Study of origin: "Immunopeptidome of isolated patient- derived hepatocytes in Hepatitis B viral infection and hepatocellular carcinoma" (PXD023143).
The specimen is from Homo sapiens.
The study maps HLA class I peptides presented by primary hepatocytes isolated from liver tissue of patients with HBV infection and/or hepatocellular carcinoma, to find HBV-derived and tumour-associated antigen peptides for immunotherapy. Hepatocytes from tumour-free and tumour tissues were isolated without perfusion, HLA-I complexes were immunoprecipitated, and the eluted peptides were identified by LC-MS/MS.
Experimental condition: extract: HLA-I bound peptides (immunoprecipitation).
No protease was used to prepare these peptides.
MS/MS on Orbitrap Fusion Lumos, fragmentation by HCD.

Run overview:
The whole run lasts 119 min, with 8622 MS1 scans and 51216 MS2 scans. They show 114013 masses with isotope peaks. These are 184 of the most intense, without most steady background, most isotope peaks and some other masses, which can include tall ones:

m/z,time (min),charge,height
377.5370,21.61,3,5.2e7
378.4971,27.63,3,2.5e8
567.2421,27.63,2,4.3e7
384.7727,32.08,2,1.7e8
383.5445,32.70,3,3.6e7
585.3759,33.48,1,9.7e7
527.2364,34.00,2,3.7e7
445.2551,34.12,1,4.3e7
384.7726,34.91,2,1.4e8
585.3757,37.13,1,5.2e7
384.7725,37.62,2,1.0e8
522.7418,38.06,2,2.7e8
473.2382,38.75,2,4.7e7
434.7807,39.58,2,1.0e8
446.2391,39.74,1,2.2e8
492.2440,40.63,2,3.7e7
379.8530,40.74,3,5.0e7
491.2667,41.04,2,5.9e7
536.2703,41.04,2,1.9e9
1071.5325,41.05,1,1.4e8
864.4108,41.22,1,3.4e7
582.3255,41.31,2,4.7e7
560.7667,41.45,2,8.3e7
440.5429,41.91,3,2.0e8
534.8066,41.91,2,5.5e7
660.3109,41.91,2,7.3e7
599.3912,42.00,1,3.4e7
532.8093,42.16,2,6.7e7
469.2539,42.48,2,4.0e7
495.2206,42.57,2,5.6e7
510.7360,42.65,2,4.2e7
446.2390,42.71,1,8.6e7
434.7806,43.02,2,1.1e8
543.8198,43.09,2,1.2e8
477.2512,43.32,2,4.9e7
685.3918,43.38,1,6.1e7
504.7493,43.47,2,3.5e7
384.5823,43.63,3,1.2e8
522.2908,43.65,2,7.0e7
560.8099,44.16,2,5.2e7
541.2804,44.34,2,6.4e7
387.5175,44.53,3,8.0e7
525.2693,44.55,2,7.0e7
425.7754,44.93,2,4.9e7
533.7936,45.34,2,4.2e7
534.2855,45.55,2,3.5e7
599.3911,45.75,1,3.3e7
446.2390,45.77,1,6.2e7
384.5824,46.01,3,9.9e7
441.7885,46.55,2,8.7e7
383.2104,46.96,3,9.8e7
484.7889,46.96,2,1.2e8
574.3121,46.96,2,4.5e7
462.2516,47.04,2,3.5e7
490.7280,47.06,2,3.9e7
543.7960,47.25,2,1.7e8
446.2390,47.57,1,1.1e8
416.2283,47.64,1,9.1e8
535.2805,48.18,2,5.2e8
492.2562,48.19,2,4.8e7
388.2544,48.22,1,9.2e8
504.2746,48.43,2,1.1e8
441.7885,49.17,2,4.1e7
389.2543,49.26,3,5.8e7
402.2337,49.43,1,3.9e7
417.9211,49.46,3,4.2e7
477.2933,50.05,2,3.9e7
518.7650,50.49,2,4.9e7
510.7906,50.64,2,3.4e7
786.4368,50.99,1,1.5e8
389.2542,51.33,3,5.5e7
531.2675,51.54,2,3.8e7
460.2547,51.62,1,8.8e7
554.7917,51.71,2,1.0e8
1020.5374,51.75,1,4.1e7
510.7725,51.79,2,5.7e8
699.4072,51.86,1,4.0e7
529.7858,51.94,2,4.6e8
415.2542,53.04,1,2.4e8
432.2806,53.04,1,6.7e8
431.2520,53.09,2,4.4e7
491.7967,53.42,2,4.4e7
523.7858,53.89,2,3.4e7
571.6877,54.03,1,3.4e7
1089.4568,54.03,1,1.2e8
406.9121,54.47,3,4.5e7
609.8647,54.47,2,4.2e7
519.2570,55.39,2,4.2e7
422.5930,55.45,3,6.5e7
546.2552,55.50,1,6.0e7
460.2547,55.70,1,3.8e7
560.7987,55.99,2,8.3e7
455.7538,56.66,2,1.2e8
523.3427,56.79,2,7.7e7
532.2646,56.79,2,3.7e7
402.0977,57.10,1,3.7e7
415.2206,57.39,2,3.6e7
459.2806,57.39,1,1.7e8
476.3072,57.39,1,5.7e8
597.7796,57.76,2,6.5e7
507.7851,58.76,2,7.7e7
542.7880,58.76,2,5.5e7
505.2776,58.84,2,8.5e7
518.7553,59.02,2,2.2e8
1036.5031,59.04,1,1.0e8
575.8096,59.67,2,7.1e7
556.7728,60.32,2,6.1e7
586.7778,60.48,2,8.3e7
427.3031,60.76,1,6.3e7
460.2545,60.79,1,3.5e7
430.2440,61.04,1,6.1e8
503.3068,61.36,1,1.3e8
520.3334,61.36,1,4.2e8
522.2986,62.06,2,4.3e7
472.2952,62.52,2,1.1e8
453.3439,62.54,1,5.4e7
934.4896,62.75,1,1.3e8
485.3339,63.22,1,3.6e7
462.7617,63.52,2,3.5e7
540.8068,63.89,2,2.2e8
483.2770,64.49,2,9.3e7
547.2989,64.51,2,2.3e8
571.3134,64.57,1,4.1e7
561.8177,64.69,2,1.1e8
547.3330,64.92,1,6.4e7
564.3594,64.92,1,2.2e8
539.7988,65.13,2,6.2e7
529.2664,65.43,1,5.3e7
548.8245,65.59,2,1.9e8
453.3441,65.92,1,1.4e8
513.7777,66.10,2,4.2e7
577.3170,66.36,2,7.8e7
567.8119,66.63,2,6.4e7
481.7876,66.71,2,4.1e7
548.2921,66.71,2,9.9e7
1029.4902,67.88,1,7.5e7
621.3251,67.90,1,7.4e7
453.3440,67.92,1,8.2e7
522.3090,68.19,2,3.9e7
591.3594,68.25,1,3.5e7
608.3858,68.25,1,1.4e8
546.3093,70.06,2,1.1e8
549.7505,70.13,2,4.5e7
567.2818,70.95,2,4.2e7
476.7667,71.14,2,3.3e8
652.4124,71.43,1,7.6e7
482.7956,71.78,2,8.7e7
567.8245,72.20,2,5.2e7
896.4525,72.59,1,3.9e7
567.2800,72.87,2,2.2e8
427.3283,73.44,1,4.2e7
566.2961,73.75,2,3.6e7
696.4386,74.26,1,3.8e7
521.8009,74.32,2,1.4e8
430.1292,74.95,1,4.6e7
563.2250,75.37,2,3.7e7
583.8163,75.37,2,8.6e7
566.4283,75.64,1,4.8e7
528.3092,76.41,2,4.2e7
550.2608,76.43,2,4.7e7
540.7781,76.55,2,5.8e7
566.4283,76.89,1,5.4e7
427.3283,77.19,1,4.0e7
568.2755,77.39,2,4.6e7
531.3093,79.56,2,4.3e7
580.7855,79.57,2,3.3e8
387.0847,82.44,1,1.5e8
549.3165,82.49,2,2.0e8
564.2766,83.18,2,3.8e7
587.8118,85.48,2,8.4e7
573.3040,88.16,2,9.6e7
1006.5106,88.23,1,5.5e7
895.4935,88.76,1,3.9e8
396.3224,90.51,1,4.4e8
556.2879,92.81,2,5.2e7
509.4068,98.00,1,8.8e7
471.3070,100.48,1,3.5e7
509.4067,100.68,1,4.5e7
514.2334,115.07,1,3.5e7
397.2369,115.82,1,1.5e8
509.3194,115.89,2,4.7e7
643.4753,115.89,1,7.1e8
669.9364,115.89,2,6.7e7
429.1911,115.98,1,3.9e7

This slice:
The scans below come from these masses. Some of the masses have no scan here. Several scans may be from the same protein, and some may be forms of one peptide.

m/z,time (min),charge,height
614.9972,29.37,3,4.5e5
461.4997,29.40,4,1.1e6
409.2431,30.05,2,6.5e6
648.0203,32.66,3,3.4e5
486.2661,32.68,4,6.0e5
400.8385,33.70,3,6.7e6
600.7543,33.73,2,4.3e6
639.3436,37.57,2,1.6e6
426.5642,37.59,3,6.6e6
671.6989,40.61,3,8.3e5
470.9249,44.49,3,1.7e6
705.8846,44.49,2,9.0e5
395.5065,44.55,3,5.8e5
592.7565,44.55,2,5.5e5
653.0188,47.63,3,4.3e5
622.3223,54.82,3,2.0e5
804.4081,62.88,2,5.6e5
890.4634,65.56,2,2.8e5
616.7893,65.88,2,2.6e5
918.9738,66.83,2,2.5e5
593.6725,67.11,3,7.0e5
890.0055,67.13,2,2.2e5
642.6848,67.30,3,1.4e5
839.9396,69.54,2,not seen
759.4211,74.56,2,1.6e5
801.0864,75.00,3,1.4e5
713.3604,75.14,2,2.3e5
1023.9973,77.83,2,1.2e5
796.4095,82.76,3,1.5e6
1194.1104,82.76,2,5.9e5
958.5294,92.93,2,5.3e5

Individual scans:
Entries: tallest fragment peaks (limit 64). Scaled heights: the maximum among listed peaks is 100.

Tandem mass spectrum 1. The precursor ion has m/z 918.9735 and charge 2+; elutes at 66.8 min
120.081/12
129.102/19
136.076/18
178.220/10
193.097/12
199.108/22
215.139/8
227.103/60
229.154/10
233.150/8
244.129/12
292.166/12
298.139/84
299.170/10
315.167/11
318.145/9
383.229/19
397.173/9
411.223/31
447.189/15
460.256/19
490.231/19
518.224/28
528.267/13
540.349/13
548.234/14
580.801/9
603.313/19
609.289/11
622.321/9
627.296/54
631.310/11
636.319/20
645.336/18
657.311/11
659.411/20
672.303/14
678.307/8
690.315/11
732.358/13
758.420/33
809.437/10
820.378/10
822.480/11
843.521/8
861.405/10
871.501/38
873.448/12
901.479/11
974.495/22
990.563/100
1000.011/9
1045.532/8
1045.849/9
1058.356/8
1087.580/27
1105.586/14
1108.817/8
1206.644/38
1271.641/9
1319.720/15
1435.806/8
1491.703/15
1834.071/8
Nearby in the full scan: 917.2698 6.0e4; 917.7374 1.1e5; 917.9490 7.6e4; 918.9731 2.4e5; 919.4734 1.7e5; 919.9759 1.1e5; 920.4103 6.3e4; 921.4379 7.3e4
Rank 1: GYPEAITDPAYKGQILT
Match probability: 99%
Also possible: none
From: Carbamoyl-phosphate synthase [ammonia], mitochondrial (CPS1, P31327)
Labelled peaks: y9+ 990.563, PEA internal 298.139, PEAITD internal 627.296, y11+ 1206.644, PEAI internal 411.223, b5+ 518.224, y10-H2O+ 1087.580, y6+ 659.411, a6+ 603.313, PAYK internal 460.256, a5+ 490.231, PAYKGQ internal 645.336, imm Y 136.076, b4+ 447.189, b14+ 1491.703, y12+ 1319.720, y10+ 1105.586, b7+ 732.358, a2+ 193.097, y7+ 822.480, b6+ 631.310, GQI internal 299.170, b3+ 318.145, y2+ 233.150, y2-H2O+ 215.139

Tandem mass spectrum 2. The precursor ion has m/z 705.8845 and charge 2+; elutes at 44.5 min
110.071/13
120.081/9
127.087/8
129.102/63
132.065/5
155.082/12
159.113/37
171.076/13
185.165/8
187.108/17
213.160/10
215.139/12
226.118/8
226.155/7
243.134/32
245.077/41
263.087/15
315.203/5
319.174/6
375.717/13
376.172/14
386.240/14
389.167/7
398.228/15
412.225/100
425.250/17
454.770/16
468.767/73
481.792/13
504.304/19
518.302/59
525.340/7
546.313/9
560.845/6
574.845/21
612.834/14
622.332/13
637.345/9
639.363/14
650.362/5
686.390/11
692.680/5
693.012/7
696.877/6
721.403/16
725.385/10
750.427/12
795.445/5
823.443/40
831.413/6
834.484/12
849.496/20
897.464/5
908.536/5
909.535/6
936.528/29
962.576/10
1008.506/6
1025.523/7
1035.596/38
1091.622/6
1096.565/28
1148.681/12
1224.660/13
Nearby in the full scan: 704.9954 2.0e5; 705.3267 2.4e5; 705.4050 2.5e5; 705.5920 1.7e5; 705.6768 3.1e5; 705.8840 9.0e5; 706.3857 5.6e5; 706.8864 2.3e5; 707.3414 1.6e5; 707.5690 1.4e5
Rank 1: SVKAQTAHIVLED
Match probability: 99%
Also possible: none
From: Carbamoyl-phosphate synthase [ammonia], mitochondrial (CPS1, P31327)
Labelled peaks: b8++ 412.225, b9++ 468.767, b10++ 518.302, y2-H2O+ 245.077, b8+ 823.443, b10+ 1035.596, a2+ 159.113, LE internal 243.134, b9+ 936.528, y10+ 1096.565, b11++ 574.845, b2+ 187.108, y2+ 263.087, y3+ 376.172, b4+ 386.240, y11++ 612.834, b12++ 639.363, y11+ 1224.660, imm H 110.071, b11+ 1148.681, LE-CO internal 215.139, b7+ 686.390, IV internal 213.160, y6+ 725.385, IV-CO internal 185.165, y9+ 1025.523, parent-H2O++ 696.877, y9-NH3+ 1008.506, a9+ iso1 909.535, b3+ 315.203, y8+ 897.464, a9+ 908.536, a8+ 795.445

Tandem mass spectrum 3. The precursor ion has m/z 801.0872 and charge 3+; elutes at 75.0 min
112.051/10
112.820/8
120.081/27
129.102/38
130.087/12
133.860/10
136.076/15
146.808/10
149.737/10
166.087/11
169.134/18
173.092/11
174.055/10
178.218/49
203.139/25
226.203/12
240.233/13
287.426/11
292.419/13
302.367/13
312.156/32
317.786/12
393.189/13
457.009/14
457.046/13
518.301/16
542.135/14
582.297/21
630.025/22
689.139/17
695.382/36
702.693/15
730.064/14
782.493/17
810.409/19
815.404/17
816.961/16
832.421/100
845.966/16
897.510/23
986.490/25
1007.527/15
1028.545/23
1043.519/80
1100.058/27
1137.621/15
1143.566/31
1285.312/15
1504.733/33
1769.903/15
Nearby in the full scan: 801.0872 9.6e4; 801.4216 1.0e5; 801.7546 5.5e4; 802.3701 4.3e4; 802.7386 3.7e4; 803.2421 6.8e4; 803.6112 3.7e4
Rank 1: KIEFEGQPVDFVDPNKQNLIA
Match probability: 90%
Also possible: none
From: Carbamoyl-phosphate synthase [ammonia], mitochondrial (CPS1, P31327)
Labelled peaks: b7+ 832.421, b18++ 1043.519, PNKQNL internal 695.382, b13+ 1504.733, PVD internal 312.156, b10+ 1143.566, imm F 120.081, b19++ 1100.058, y2+ 203.139, b17++ 986.490, y8+ 897.510, b9+ 1028.545, PNKQN internal 582.297, b7-NH3+ 815.404, b4+ 518.301

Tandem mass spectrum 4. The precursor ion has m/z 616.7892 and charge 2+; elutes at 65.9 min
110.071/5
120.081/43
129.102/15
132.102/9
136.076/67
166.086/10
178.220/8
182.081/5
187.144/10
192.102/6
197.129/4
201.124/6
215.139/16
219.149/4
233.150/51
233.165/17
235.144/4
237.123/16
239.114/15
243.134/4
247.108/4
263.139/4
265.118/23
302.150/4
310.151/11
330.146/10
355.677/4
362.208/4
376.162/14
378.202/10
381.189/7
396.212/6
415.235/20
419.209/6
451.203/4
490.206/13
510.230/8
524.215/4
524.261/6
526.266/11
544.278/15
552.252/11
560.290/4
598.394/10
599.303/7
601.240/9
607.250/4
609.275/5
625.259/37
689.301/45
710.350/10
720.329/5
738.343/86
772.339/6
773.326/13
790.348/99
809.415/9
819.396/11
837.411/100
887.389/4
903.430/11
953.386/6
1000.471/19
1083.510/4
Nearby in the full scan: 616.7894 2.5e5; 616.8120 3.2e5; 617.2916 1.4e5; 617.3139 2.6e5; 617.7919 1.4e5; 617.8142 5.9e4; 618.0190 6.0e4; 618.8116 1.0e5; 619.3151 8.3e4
Rank 1: (pyro)-QAFITAQNHGY
Match probability: 99%
Also possible: none
From: Carbamoyl-phosphate synthase [ammonia], mitochondrial (CPS1, P31327)
Labelled peaks: y7+ 790.348, imm Y 136.076, y6+ 689.301, imm F 120.081, b5+ 544.278, y3+ 376.162, y4+ 490.206, y7-NH3+ 773.326, y8+ 903.430, b5-H2O+ 526.266, b3+ 330.146, y5-NH3+ 601.240, y7-H2O+ 772.339, y1+ 182.081, imm H 110.071, a3+ 302.150, AQNH internal 451.203, FIT internal 362.208
Likely also present: THAAEDIVYTL, 2+, precursor 616.81. Ions: y1+ 132.102, y2+ 233.150, b2+ 239.114, b3+ 310.151, b4+ 381.189, y3+ 396.212, b5+ 510.230, b6+ 625.259, b7+ 738.343, b8+ 837.411, b9+ 1000.471

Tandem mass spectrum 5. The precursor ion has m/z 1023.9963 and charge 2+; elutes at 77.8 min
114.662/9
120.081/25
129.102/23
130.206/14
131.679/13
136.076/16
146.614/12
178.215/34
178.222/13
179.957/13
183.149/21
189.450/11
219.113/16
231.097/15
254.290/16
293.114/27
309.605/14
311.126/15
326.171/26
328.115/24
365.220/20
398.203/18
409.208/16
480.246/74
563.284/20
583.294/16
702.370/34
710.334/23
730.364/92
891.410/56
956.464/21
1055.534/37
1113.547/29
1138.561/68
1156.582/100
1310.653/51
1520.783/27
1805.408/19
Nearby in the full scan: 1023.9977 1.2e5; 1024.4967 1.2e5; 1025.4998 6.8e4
Rank 1: FAVQFHPEVTPGPIDTEY
Match probability: 90%
Also possible: none
From: Carbamoyl-phosphate synthase [ammonia], mitochondrial (CPS1, P31327)
Labelled peaks: b10+ 1156.582, b6+ 730.364, PGPID internal 480.246, b10-H2O+ 1138.561, y8+ 891.410, b12+ 1310.653, b9+ 1055.534, a6+ 702.370, y2-H2O+ 293.114, b14+ 1520.783, PEV internal 326.171, imm F 120.081, b8+ 956.464, PGPI internal 365.220, b2+ 219.113, imm Y 136.076, TE internal 231.097, y2+ 311.126

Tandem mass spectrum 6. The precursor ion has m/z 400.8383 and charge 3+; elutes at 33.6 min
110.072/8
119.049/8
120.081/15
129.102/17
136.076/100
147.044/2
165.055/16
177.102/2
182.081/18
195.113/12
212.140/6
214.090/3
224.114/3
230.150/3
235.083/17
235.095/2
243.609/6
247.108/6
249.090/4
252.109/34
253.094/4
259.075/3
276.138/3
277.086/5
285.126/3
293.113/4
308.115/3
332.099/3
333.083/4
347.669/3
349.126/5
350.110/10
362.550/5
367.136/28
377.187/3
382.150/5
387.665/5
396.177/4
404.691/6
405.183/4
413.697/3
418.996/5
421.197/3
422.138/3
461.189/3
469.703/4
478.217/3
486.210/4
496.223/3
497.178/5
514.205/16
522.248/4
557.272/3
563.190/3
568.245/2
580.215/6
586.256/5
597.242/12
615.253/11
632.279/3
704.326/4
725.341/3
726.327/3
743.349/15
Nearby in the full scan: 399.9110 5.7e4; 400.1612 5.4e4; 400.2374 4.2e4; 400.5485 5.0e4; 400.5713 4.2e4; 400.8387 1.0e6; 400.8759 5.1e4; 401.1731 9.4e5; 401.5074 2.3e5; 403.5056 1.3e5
Rank 1: NHDFTKM(ox)EY
Match probability: 99%
Also possible: none
From: Carbamoyl-phosphate synthase [ammonia], mitochondrial (CPS1, P31327)
Labelled peaks: imm Y 136.076, b2+ 252.109, b3+ 367.136, y1+ 182.081, b2-NH3+ 235.083, b4+ 514.205, imm F 120.081, b6+ 743.349, b5-H2O+ 597.242, b5+ 615.253, b3-NH3+ 350.110, imm H 110.072, TK-H2O internal 212.140, M(ox)E internal 277.086, y4+ 586.256, b4-NH3+ 497.178, b3-H2O+ 349.126, KM(ox)E internal 405.183, HD internal 253.094, a4+ 486.210, y2-H2O+ 293.113, b4-NH3++ 249.090, M(ox)E-H2O internal 259.075, b6-NH3+ 726.327, KM(ox) internal 276.138, TK internal 230.150, TKM(ox) internal 377.187, b6-H2O+ 725.341, a2+ 224.114, y4-H2O+ 568.245

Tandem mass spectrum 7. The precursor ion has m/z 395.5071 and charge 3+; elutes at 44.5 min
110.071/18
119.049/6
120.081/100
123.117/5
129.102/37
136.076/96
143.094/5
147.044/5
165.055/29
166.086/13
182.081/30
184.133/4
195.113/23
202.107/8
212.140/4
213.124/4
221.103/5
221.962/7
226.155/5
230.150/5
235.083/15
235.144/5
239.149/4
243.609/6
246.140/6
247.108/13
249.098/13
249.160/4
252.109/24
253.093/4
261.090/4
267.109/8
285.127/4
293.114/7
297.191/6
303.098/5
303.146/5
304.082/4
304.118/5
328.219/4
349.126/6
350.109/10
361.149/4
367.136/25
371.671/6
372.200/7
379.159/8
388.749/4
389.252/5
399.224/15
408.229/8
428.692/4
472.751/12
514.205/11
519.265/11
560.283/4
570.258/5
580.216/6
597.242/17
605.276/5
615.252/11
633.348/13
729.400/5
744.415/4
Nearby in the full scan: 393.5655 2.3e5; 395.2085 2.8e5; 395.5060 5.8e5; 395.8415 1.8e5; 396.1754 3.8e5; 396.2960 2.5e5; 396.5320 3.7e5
Relative to scan 6, the neutral mass is about 15.99 Da lighter. Recurring here: scan 6's b2+, b3+, b4+, b5+ and y1+. Moved by the same mass: scan 6's y4+ to 570.258.
Rank 1: NHDFTKMEY
Match probability: 99%
Also possible: none
From: Carbamoyl-phosphate synthase [ammonia], mitochondrial (CPS1, P31327)
Labelled peaks: imm F 120.081, imm Y 136.076, y1+ 182.081, b3+ 367.136, b2+ 252.109, imm H 110.071, b5-H2O+ 597.242, b2-NH3+ 235.083, b4+ 514.205, b5+ 615.252, b3-NH3+ 350.109, y2-H2O+ 293.114, b3-H2O+ 349.126, TK internal 230.150, y4+ 570.258, TK-H2O internal 212.140, b7-H2O++ 428.692, ME internal 261.090, HD internal 253.093

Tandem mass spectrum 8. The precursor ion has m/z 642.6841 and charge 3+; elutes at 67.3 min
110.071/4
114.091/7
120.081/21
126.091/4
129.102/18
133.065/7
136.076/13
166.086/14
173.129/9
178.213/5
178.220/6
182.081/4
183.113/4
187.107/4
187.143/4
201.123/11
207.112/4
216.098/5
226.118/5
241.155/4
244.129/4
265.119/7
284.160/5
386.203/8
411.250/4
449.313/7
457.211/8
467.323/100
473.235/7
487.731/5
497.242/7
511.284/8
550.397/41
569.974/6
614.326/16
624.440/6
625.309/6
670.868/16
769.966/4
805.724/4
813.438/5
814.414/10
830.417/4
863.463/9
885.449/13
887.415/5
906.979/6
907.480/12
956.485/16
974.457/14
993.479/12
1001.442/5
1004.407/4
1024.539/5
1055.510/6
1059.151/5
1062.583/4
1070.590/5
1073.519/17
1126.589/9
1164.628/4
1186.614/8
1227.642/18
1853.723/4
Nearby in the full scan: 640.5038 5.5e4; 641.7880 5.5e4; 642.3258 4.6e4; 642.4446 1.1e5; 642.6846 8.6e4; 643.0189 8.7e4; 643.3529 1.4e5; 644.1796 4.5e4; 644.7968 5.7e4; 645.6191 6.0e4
Rank 1: ISTGNLITGLAAGAKTYKM(ox)
Match probability: 99%
Also possible: none
From: Carbamoyl-phosphate synthase [ammonia], mitochondrial (CPS1, P31327)
Labelled peaks: y12+ 1227.642, y13++ 670.868, y9+ 956.485, y12++ 614.326, imm Y 136.076, y8+ 885.449, y18++ iso1 907.480, b2+ 201.123, y7+ 814.414, y17++ 863.463, a2+ 173.129, y11+ 1126.589, TGNL internal 386.203, y3+ 457.211, b5+ 473.235, y18++ 906.979, b3-H2O+ 284.160, b2-H2O+ 183.113

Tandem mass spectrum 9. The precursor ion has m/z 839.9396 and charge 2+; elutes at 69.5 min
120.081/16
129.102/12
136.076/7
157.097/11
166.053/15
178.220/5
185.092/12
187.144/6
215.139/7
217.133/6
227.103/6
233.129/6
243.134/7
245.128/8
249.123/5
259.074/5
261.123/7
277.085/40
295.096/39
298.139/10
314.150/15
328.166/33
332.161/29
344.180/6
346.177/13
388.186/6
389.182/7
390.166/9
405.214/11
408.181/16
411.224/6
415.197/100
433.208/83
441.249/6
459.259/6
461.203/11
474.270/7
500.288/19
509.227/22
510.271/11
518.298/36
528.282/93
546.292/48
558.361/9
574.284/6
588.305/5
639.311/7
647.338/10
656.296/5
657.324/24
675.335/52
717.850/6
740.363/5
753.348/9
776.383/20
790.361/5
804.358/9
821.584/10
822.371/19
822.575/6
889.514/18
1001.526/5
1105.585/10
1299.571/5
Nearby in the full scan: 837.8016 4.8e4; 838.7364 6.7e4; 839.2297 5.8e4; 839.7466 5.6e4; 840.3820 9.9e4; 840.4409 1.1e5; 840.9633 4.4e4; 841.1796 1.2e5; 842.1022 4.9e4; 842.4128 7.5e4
Rank 1: YPEAITDPAYKGQIL
Match probability: 99%
Also possible: none
From: Carbamoyl-phosphate synthase [ammonia], mitochondrial (CPS1, P31327)
Labelled peaks: a4+ 433.208, b6+ 675.335, a5+ 546.292, b6-H2O+ 657.324, y8+ 889.514, b4+ 461.203, y10+ 1105.585, a6+ 647.338, b3+ 390.166, y5+ 558.361, b2+ 261.123, imm Y 136.076, a2+ 233.129, b5+ 574.284, b13++ 717.850, b7+ 790.361

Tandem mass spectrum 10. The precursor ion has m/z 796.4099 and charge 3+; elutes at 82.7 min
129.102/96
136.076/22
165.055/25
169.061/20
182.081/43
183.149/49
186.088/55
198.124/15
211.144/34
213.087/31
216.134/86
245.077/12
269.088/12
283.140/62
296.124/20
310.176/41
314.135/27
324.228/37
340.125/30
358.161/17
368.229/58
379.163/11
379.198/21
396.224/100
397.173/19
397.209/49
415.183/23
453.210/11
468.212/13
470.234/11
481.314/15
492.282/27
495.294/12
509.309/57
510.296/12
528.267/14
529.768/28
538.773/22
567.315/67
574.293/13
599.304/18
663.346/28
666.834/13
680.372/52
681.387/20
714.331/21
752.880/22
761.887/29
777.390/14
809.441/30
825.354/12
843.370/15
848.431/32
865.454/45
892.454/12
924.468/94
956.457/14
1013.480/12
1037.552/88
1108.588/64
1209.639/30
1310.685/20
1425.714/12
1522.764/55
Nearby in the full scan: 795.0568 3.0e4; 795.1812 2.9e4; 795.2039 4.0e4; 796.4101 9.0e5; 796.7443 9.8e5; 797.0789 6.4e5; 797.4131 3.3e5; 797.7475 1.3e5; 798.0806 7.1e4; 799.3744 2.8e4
Rank 1: ANPIIGNGGAPDTTALDELGLSKY
Match probability: 99%
Also possible: none
From: Carbamoyl-phosphate synthase [ammonia], mitochondrial (CPS1, P31327)
Labelled peaks: b4+ 396.224, y8+ 924.468, y9+ 1037.552, SK internal 216.134, y5+ 567.315, y10+ 1108.588, b3+ 283.140, a4+ 368.229, b5+ 509.309, b2+ 186.088, y14+ 1522.764, b7+ 680.372, PI-CO internal 183.149, y3+ 397.209, b10+ 865.454, y1+ 182.081, y2+ 310.176, PII internal 324.228, PI internal 211.144, b10-NH3+ 848.431, PD internal 213.087, y7+ 809.441, y11+ 1209.639, y14++ 761.887, b7-NH3+ 663.346, PDT internal 314.135, b5-NH3+ 492.282, PDTT internal 415.183, imm Y 136.076, y14-H2O++ 752.880, b4-NH3+ 379.198, b2-NH3+ 169.061, y12+ 1310.685, PDT-H2O internal 296.124, PDTTAL internal 599.304, LDE internal 358.161, SK-H2O internal 198.124, a5+ 481.314, b9-NH3+ 777.390, y13+ 1425.714, PIIGN internal 495.294, DE internal 245.077, y4+ 510.296

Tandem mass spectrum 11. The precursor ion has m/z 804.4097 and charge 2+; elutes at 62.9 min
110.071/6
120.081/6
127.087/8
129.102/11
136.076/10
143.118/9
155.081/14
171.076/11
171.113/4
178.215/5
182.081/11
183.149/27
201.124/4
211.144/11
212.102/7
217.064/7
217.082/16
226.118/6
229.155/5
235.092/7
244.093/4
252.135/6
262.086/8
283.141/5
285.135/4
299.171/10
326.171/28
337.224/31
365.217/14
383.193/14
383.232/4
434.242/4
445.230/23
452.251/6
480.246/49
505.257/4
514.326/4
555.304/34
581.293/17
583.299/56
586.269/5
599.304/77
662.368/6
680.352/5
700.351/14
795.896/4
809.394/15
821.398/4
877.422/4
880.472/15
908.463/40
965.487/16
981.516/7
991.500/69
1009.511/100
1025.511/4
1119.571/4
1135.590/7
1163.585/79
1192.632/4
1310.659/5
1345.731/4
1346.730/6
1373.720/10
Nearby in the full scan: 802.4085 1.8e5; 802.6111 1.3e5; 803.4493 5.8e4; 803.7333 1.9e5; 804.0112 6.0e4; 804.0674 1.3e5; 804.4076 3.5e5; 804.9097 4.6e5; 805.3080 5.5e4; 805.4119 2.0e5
Rank 1: AVQFHPEVTPGPIDT
Match probability: 99%
Also possible: none
From: Carbamoyl-phosphate synthase [ammonia], mitochondrial (CPS1, P31327)
Labelled peaks: b9+ 1009.511, b11+ 1163.585, y6+ 599.304, b9-H2O+ 991.500, b5+ 583.299, PGPID internal 480.246, b8+ 908.463, a5+ 555.304, PEV internal 326.171, PI-CO internal 183.149, y4+ 445.230, y6-H2O+ 581.293, y2-H2O+ 217.082, b7+ 809.394, a8+ 880.472, GPID internal 383.193, y7+ 700.351, PG internal 155.081, PGPI internal 365.217, PI internal 211.144, b3+ 299.171, b13+ 1373.720, a2+ 143.118, PG-CO internal 127.087, a11+ 1135.590, y2+ 235.092, a9+ 981.516, imm F 120.081, PGP internal 252.135, a13+ iso1 1346.730, imm H 110.071, b6+ 680.352, VT internal 201.124, FH internal 285.135, b9++ 505.257, a13+ 1345.731, y10+ 1025.511, parent-NH3++ 795.896, b2+ 171.113

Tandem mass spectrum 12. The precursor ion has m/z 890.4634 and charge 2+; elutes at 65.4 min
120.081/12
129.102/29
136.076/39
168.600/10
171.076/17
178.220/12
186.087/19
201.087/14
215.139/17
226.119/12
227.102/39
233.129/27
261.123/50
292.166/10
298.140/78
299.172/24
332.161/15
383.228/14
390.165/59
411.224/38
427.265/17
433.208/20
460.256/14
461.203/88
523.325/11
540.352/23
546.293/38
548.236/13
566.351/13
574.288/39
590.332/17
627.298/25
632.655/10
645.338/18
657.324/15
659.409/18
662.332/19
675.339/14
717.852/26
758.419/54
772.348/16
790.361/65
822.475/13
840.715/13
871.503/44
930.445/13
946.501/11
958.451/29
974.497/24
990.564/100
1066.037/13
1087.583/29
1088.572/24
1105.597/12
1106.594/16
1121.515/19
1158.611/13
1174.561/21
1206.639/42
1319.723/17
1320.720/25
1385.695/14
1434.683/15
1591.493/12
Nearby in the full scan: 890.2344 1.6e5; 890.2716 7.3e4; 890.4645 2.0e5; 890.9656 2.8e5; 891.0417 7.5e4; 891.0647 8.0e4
Against scan 1, the neutral mass is about 57.02 Da lighter. The peaks in common include that scan's y6+, y7+, y9+, y10+, y11+ and y12+. Shifted by that mass: that scan's b3+ to 261.123 (b2+ here), b4+ to 390.165 (b3+ here), b5+ to 461.203 (b4+ here), b6+ to 574.288 (b5+ here), b7+ to 675.339 (b6+ here).
Rank 1: YPEAITDPAYKGQILT
Match probability: 95%
Also possible: none
From: Carbamoyl-phosphate synthase [ammonia], mitochondrial (CPS1, P31327)
Labelled peaks: y9+ 990.564, b4+ 461.203, PEA internal 298.140, b7+ 790.361, b3+ 390.165, b2+ 261.123, y11+ 1206.639, imm Y 136.076, b5+ 574.288, PE internal 227.102, PEAI internal 411.224, a5+ 546.293, b9+ 958.451, y10-H2O+ 1087.583, a2+ 233.129, b13++ 717.852, y12+ iso1 1320.720, PEAITD internal 627.298, y10-NH3+ 1088.572, GQI internal 299.172, a4+ 433.208, b10+ 1121.515, GQ internal 186.087, PAYKGQ internal 645.338, y6+ 659.409, KGQI internal 427.265, y12+ 1319.723, y2-H2O+ 215.139, b7-H2O+ 772.348, PAY internal 332.161, b6-H2O+ 657.324, b13+ 1434.683, PAYK internal 460.256, EA internal 201.087, b6+ 675.339, y7+ 822.475, y10+ 1105.597, YK internal 292.166

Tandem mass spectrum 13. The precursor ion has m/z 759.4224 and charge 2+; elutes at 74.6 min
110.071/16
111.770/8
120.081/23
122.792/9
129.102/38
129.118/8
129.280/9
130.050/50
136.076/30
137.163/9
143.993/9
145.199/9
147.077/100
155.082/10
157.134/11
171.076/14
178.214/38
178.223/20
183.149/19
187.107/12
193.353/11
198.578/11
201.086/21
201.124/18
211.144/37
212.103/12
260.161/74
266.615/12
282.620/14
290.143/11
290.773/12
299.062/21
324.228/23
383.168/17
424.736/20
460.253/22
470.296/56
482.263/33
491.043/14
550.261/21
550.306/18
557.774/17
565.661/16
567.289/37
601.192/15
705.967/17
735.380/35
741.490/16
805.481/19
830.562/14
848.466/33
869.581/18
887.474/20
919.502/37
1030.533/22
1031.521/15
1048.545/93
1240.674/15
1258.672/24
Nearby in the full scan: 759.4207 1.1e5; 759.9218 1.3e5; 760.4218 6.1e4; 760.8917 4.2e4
Rank 1: IAGGPGNPALAEPLIQ
Match probability: 90%
Also possible: none
From: Carbamoyl-phosphate synthase [ammonia], mitochondrial (CPS1, P31327)
Labelled peaks: y1+ 147.077, b12+ 1048.545, y2+ 260.161, y4+ 470.296, y1-NH3+ 130.050, b7+ 567.289, b11+ 919.502, PL internal 211.144, b9+ 735.380, b10+ 848.466, PALAE internal 482.263, b14+ 1258.672, PLI internal 324.228, b12-H2O+ 1030.533, b7-NH3+ 550.261, AE internal 201.086, PL-CO internal 183.149, b12-NH3+ 1031.521, b14-H2O+ 1240.674, NP internal 212.103, a2+ 157.134, GP internal 155.082

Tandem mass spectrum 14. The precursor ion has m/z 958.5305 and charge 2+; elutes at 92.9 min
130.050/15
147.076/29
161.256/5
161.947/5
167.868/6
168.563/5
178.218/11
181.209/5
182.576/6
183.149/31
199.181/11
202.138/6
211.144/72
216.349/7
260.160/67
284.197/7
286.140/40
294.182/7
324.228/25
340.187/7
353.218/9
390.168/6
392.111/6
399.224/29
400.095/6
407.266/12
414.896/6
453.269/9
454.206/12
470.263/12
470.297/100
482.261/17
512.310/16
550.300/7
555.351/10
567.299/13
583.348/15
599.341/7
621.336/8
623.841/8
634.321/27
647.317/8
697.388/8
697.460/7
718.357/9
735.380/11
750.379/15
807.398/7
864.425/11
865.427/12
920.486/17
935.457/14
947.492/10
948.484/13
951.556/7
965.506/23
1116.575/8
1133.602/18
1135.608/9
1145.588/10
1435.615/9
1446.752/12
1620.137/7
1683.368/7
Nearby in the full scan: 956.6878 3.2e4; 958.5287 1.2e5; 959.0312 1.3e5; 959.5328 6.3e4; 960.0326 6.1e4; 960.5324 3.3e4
Compared with scan 13, this peptide measures about 398.22 Da heavier. Recurring here: that scan's y1+, y2+ and y4+. Moved by the same mass: scan 13's b7+ to 965.506 (b11+ here), b9+ to 1133.602 (b13+ here), b12+ to 1446.752 (b16+ here).
Rank 1: DGILIAGGPGNPALAEPLIQ
Match probability: 99%
Also possible: none
From: Carbamoyl-phosphate synthase [ammonia], mitochondrial (CPS1, P31327)
Labelled peaks: y4+ 470.297, PL internal 211.144, y2+ 260.160, b3+ 286.140, PL-CO internal 183.149, b4+ 399.224, y1+ 147.076, PLI internal 324.228, b11+ 965.506, b13+ 1133.602, PALAE internal 482.261, b5+ 512.310, y1-NH3+ 130.050, b6+ 583.348, b11-NH3+ 948.484, b16+ 1446.752, a6+ 555.351, b11-H2O+ 947.492, PALA internal 353.218, y4-NH3+ 453.269, b13-NH3+ 1116.575, b8+ 697.388, y5+ 599.341, y9+ 951.556, PGNPAL internal 550.300, GIL internal 284.197, EPL internal 340.187

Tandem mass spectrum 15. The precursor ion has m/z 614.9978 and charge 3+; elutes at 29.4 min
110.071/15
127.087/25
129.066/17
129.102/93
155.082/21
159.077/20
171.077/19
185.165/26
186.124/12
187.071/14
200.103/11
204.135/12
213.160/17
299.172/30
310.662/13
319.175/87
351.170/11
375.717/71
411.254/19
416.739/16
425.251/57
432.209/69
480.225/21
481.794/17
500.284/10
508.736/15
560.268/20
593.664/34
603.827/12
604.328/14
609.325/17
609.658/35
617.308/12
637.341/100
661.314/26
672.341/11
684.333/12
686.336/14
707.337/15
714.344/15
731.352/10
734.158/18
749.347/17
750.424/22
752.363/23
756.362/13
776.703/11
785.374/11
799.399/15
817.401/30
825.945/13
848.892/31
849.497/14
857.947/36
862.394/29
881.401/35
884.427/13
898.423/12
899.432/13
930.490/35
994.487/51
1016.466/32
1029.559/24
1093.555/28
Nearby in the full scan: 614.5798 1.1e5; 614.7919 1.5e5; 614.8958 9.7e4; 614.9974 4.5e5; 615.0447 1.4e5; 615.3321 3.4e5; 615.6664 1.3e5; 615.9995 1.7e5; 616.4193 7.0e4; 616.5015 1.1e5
Rank 1: KAQTAHIVLEDGTKM(ox)KG
Match probability: 99%
Also possible: none
From: Carbamoyl-phosphate synthase [ammonia], mitochondrial (CPS1, P31327)
Labelled peaks: b6+ 637.341, b6++ 319.175, b7++ 375.717, b8++ 425.251, y9+ 994.487, y16++ 857.947, y9-CH4SO+ 930.490, y8+ 881.401, parent-NH3+++ iso1 609.658, parent-CH4SO+++ 593.664, y8-CH4SO+ 817.401, y10+ 1093.555, IV-CO internal 185.165, y10-CH4SO+ 1029.559, y7+ 752.363, b7+ 750.424, GT internal 159.077, b9++ 481.794, IV internal 213.160, parent-NH3+++ 609.325, b8-NH3++ 416.739, imm H 110.071, b8+ 849.497, b11++ iso1 604.328, y16-CH4SO++ 825.945, b6-NH3++ 310.662, y2-H2O+ 186.124, y2+ 204.135, b11++ 603.827, AQ internal 200.103, y3+ 351.170, b5+ 500.284

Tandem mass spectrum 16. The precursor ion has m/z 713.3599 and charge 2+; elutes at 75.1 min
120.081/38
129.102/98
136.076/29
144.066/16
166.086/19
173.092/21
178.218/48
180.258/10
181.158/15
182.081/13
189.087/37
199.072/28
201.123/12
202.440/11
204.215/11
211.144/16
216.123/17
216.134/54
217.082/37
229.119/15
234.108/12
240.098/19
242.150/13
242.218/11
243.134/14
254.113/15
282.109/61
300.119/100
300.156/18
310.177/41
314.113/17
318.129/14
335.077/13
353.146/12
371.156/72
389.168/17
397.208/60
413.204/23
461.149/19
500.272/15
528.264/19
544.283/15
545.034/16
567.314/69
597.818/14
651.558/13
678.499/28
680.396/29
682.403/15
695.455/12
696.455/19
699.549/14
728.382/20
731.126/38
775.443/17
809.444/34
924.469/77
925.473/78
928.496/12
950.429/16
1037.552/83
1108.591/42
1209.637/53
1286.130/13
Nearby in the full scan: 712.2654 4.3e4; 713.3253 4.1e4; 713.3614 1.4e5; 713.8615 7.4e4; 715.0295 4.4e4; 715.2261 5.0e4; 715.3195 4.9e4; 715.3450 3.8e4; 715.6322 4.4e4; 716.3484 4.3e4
Against scan 10, this peptide measures about 961.50 Da lighter. The peaks in common include scan 10's y2+, y3+, y5+, y7+, y8+, y9+, y10+ and y11+.
Rank 1: DTTALDELGLSKY
Match probability: 99%
Also possible: none
From: Carbamoyl-phosphate synthase [ammonia], mitochondrial (CPS1, P31327)
Labelled peaks: b3-H2O+ 300.119, y9+ 1037.552, y8+ iso1 925.473, y8+ 924.469, b4-H2O+ 371.156, y5+ 567.314, y3+ 397.208, SK internal 216.134, y11+ 1209.637, y10+ 1108.591, y2+ 310.177, a2+ 189.087, b2+ 217.082, y7+ 809.444, y6+ 680.396, imm Y 136.076, b2-H2O+ 199.072, TA internal 173.092, ALD internal 300.156, b4+ 389.168, LD internal 229.119, EL internal 243.134, b3+ 318.129, y1+ 182.081, LS internal 201.123

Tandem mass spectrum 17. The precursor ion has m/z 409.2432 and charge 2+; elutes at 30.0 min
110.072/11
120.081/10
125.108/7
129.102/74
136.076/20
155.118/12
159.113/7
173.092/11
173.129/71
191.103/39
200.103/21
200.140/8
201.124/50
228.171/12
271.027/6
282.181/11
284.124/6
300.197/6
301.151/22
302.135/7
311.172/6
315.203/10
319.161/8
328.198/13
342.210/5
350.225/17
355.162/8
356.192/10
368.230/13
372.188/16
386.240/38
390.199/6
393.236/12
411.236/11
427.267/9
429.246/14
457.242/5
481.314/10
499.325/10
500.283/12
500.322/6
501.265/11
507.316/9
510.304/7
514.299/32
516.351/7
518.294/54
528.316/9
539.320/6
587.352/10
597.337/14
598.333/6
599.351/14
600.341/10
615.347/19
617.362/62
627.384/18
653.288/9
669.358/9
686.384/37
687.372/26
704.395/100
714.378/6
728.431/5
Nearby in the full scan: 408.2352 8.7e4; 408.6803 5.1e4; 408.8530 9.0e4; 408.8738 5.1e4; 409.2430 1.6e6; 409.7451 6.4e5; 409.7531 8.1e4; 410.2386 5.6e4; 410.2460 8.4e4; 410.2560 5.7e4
Rank 1: LSVKAQTA
Match probability: 99%
Also possible: none
From: Carbamoyl-phosphate synthase [ammonia], mitochondrial (CPS1, P31327)
Labelled peaks: y7+ 704.395, a2+ 173.129, y6+ 617.362, y5+ 518.294, b2+ 201.124, y2+ 191.103, SVKA internal 386.240, y7-H2O+ 686.384, y7-NH3+ 687.372, y3-H2O+ 301.151, AQ internal 200.103, b6+ 627.384, y4-H2O+ 372.188, y6-H2O+ 599.351, KAQT internal 429.246, KAQ internal 328.198, y5-H2O+ 500.283, VK internal 228.171, y5-NH3+ 501.265, y2-H2O+ 173.092, b3-H2O+ 282.181, y6-NH3+ 600.341, SVK internal 315.203, b5-H2O+ 481.314, b5+ 499.325, VKAQ internal 427.267, KA internal 200.140, y3+ 319.161, y3-NH3+ 302.135, y4+ 390.199, b7+ 728.431

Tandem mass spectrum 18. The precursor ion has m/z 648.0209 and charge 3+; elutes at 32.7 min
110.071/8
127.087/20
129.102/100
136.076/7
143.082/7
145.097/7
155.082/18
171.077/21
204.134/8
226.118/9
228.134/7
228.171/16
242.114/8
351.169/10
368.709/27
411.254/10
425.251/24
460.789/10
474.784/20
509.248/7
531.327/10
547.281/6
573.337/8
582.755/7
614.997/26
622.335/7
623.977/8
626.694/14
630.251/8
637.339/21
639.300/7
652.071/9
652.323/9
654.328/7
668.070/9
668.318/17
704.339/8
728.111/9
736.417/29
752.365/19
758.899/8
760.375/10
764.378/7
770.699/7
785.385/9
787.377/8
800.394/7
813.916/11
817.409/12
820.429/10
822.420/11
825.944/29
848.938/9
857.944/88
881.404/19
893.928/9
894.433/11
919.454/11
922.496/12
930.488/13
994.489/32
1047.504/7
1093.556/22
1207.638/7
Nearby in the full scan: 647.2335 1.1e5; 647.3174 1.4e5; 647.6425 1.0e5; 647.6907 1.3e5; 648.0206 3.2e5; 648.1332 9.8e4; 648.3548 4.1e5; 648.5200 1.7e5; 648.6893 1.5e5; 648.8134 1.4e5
Compared with scan 15, the neutral mass is about 99.07 Da heavier. Shared peaks include that scan's y2+, y3+, y7+, y8+, y9+, y10+ and y16++. Moved by the same mass, divided by the ion's charge: scan 15's b6+ to 736.417 (b7+ here), b6++ to 368.709 (b7++ here), b7++ to 425.251 (b8++ here), b8++ to 474.784 (b9++ here), b9++ to 531.327 (b10++ here).
Rank 1: VKAQTAHIVLEDGTKM(ox)KG
Match probability: 99%
Also possible: none
From: Carbamoyl-phosphate synthase [ammonia], mitochondrial (CPS1, P31327)
Labelled peaks: y16++ 857.944, y9+ 994.489, b7+ 736.417, y16-CH4SO++ 825.944, b7++ 368.709, y17+++ 614.997, b8++ 425.251, y10+ 1093.556, y6+ 637.339, b9++ 474.784, y7+ 752.365, y8+ 881.404, b2+ 228.171, y9-CH4SO+ 930.488, y8-CH4SO+ 817.409, y15++ 822.420, y15-NH3++ 813.916, b10++ 531.327, y3+ 351.169, y16-H2O++ 848.938, imm H 110.071, y6-CH4SO+ 573.337, y2+ 204.134, y10++ 547.281

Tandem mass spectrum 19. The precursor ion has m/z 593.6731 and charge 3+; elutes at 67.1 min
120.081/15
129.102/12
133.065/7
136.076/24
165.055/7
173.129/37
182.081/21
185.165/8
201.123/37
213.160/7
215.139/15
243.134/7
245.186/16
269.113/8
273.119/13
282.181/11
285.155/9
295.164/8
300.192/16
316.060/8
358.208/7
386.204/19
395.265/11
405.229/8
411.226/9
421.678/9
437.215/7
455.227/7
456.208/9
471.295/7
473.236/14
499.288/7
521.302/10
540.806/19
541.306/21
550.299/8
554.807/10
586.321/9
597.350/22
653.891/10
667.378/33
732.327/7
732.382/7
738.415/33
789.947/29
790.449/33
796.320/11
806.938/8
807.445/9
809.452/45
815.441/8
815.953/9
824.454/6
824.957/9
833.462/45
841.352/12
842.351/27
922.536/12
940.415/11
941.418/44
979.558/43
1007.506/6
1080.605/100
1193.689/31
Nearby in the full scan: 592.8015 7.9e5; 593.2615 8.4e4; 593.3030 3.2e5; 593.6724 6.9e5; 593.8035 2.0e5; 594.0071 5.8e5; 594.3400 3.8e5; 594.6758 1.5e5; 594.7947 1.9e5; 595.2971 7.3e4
Relative to scan 8, the neutral mass is about 147.03 Da lighter. Recurring here: that scan's b2+ and b5+. Shifted by that mass: scan 8's y7+ to 667.378 (y6+ here), y8+ to 738.415 (y7+ here), y9+ to 809.452 (y8+ here), y11+ to 979.558 (y10+ here), y12+ to 1080.605 (y11+ here).
Rank 1: ISTGNLITGLAAGAKTYK
Match probability: 99%
Also possible: none
From: Carbamoyl-phosphate synthase [ammonia], mitochondrial (CPS1, P31327)
Labelled peaks: y11+ 1080.605, y17++ 833.462, y8+ 809.452, y10+ 979.558, a2+ 173.129, b2+ 201.123, y16++ iso1 790.449, y7+ 738.415, y6+ 667.378, y12+ 1193.689, y16++ 789.947, imm Y 136.076, y12++ 597.350, y11++ iso1 541.306, y11++ 540.806, TGNL internal 386.204, IT internal 215.139, b5+ 473.236, TGN internal 273.119, y9+ 922.536, y1-H2O+ 129.102, y13++ 653.891, b5-NH3+ 456.208, b6+ 586.321, y3+ 411.226, y17-NH3++ 824.957, GNL internal 285.155, y8++ 405.229, b5-H2O+ 455.227, GAKT internal 358.208, y17-H2O++ 824.454

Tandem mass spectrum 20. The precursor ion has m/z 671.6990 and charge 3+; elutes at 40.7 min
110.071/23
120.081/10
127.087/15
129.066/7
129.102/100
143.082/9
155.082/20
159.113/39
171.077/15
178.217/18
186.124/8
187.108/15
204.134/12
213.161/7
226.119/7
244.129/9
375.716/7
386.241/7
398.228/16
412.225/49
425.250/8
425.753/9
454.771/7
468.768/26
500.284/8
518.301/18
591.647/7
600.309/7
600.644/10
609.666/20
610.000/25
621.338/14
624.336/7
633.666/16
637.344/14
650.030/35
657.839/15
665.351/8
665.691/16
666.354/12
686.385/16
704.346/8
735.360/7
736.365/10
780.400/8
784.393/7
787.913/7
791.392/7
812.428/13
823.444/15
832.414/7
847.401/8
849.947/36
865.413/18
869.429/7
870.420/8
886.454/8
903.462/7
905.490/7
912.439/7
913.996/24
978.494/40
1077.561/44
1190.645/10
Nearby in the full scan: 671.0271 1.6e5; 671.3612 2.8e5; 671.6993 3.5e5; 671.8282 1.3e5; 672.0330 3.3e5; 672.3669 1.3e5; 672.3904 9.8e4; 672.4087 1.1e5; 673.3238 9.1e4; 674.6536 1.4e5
Relative to scan 2, this peptide measures about 602.32 Da heavier. The peaks in common include scan 2's b2+, b4+, b7+, b8+, b8++, b9++ and b10++. Moved by the same mass, divided by the ion's charge: scan 2's y2+ to 865.413 (y8+ here), y3+ to 978.494 (y9+ here), y11++ to 913.996 (y17++ here).
Rank 1: SVKAQTAHIVLEDGTKMKG
Match probability: 99%
Also possible: none
From: Carbamoyl-phosphate synthase [ammonia], mitochondrial (CPS1, P31327)
Labelled peaks: b8++ 412.225, y10+ 1077.561, y9+ 978.494, a2+ 159.113, y16++ 849.947, b9++ 468.768, y17+++ iso1 610.000, y17++ 913.996, imm H 110.071, y17+++ 609.666, b10++ 518.301, y8+ 865.413, parent-H2O+++ 665.691, b7+ 686.385, b2+ 187.108, b8+ 823.444, y6+ 621.338, y2+ 204.134, y11+ 1190.645, y7+ 736.365, y8-H2O+ 847.401, y2-H2O+ 186.124, b4+ 386.241, IV internal 213.161

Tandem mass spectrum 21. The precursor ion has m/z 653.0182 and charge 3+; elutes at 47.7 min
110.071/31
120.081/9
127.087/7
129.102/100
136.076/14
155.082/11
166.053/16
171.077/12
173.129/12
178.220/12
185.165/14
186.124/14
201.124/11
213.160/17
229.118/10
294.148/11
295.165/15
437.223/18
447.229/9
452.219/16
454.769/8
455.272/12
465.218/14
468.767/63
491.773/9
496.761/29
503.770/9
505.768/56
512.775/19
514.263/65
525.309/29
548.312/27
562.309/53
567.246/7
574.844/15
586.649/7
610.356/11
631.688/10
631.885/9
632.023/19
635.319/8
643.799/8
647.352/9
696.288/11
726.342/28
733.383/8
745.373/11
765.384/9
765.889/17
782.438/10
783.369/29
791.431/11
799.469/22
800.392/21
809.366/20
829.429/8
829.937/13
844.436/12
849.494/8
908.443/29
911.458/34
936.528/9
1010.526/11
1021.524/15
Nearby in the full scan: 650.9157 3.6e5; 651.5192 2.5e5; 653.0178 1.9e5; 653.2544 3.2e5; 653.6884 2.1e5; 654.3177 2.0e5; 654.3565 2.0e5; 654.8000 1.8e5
Rank 1: LSVKAQTAHIVLEDGTKM(ox)
Match probability: 99%
Also possible: none
From: Carbamoyl-phosphate synthase [ammonia], mitochondrial (CPS1, P31327)
Labelled peaks: b9++ 468.767, imm H 110.071, b10++ 525.309, y8+ 908.443, b8+ 799.469, y7+ 809.366, parent-CH4SO+++ iso1 632.023, y4+ 452.219, y1+ 166.053, b11++ 574.844, y9+ 1021.524, y15++ iso1 829.937, a2+ 173.129, y2+ 294.148, b6-NH3+ 610.356, b2+ 201.124, y6+ 696.288, y7-CH4SO+ 745.373, b8-NH3+ 782.438, parent-CH4SO+++ 631.688, b9+ 936.528, y14++ 765.384, y14-CH4SO++ 733.383, y15++ 829.429, y5+ 567.246

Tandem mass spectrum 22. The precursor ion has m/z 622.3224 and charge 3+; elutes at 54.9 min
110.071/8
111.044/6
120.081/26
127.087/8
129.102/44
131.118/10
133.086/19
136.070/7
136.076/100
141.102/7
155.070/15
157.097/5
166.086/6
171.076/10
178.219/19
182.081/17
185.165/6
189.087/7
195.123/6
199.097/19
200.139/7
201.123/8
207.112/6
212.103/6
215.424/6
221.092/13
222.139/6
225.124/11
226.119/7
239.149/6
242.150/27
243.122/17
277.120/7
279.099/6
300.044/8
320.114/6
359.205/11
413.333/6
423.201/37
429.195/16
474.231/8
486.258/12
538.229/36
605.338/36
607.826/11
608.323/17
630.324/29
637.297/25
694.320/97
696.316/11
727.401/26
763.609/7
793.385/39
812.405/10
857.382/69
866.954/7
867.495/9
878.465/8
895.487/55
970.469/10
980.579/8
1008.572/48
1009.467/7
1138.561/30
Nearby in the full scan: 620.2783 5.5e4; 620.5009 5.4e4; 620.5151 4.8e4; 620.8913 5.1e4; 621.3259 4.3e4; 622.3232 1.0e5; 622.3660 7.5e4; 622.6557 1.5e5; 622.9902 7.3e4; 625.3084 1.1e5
Rank 1: LQEEKVPAIYGVDTRM(ox)
Match probability: 99%
Also possible: none
From: Carbamoyl-phosphate synthase [ammonia], mitochondrial (CPS1, P31327)
Labelled peaks: imm Y 136.076, y6+ 694.320, y7+ 857.382, b8+ 895.487, b9+ 1008.572, GV-CO internal 129.102, y7-CH4SO+ 793.385, y3+ 423.201, y4+ 538.229, y10+ 1138.561, y6-CH4SO+ 630.324, b2+ 242.150, b6+ 727.401, y5+ 637.297, y7++ 429.195, YG internal 221.092, EEKV internal 486.258, b2-NH3+ 225.124, y3-CH4SO+ 359.205, y8+ 970.469, y14++ 812.405, a8+ 867.495, y4-CH4SO+ 474.231, b8-NH3+ 878.465, a9+ 980.579, y3++ 212.103, GV internal 157.097

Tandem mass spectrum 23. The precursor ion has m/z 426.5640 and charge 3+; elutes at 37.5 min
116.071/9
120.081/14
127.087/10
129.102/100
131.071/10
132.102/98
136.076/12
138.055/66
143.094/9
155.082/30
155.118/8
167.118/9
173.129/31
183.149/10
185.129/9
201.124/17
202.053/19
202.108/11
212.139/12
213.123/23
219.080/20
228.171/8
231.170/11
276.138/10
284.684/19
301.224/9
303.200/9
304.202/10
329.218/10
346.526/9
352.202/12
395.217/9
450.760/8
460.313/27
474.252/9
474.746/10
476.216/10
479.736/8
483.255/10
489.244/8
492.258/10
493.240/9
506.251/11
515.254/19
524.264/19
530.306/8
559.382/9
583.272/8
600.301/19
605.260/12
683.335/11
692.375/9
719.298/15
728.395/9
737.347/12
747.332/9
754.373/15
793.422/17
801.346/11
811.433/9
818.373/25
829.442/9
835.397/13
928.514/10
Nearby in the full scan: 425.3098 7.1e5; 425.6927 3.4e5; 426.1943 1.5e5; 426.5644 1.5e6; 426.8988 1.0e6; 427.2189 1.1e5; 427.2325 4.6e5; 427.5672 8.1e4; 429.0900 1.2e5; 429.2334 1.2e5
Rank 1: AM(ox)KEENVKTVL
Match probability: 99%
Also possible: none
From: Carbamoyl-phosphate synthase [ammonia], mitochondrial (CPS1, P31327)
Labelled peaks: y1+ 132.102, b2-CH4SO+ 155.082, y4+ 460.313, b7+ 818.373, b2+ 219.080, b9++ 524.264, b9-H2O++ 515.254, b6+ 719.298, b7-CH4SO+ 754.373, b5+ 605.260, y2+ 231.170, b7-NH3+ 801.346, VKT internal 329.218, b4+ 476.216, y5+ 559.382, y9++ 530.306

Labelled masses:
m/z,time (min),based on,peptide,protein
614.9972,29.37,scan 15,KAQTAHIVLEDGTKM(ox)KG,CPS1
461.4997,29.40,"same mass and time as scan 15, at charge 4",KAQTAHIVLEDGTKM(ox)KG,CPS1
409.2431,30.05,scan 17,LSVKAQTA,CPS1
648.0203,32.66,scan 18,VKAQTAHIVLEDGTKM(ox)KG,CPS1
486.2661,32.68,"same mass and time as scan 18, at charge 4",VKAQTAHIVLEDGTKM(ox)KG,CPS1
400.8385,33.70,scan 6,NHDFTKM(ox)EY,CPS1
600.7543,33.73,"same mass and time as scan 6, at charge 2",NHDFTKM(ox)EY,CPS1
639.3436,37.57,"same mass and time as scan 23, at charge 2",AM(ox)KEENVKTVL,CPS1
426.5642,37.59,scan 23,AM(ox)KEENVKTVL,CPS1
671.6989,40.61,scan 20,SVKAQTAHIVLEDGTKMKG,CPS1
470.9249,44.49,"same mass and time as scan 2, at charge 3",SVKAQTAHIVLED,CPS1
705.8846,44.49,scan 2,SVKAQTAHIVLED,CPS1
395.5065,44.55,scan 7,NHDFTKMEY,CPS1
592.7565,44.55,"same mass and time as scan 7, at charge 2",NHDFTKMEY,CPS1
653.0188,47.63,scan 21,LSVKAQTAHIVLEDGTKM(ox),CPS1
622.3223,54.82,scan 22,LQEEKVPAIYGVDTRM(ox),CPS1
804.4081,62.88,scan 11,AVQFHPEVTPGPIDT,CPS1
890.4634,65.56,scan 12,YPEAITDPAYKGQILT,CPS1
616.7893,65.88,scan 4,(pyro)-QAFITAQNHGY,CPS1
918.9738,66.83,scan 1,GYPEAITDPAYKGQILT,CPS1
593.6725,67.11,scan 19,ISTGNLITGLAAGAKTYK,CPS1
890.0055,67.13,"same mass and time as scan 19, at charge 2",ISTGNLITGLAAGAKTYK,CPS1
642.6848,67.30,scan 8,ISTGNLITGLAAGAKTYKM(ox),CPS1
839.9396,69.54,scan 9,YPEAITDPAYKGQIL,CPS1
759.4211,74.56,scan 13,IAGGPGNPALAEPLIQ,CPS1
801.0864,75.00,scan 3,KIEFEGQPVDFVDPNKQNLIA,CPS1
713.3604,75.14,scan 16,DTTALDELGLSKY,CPS1
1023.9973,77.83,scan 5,FAVQFHPEVTPGPIDTEY,CPS1
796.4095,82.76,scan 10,ANPIIGNGGAPDTTALDELGLSKY,CPS1
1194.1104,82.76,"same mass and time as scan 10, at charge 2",ANPIIGNGGAPDTTALDELGLSKY,CPS1
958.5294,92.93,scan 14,DGILIAGGPGNPALAEPLIQ,CPS1

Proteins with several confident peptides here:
- Scans 1, 2, 3, 4, 5, 6, 7, 8, 9, 10, 11, 12, 13, 14, 15, 16, 17, 18, 19, 20, 21, 22 and 23: 22 peptides of Carbamoyl-phosphate synthase [ammonia], mitochondrial (CPS1, P31327). These scans cover residues 39-58, 79-95, 97-120, 153-168, 182-202, 248-276, 293-311, 329-339, 372-389 and 451-461 of its 1500 residues.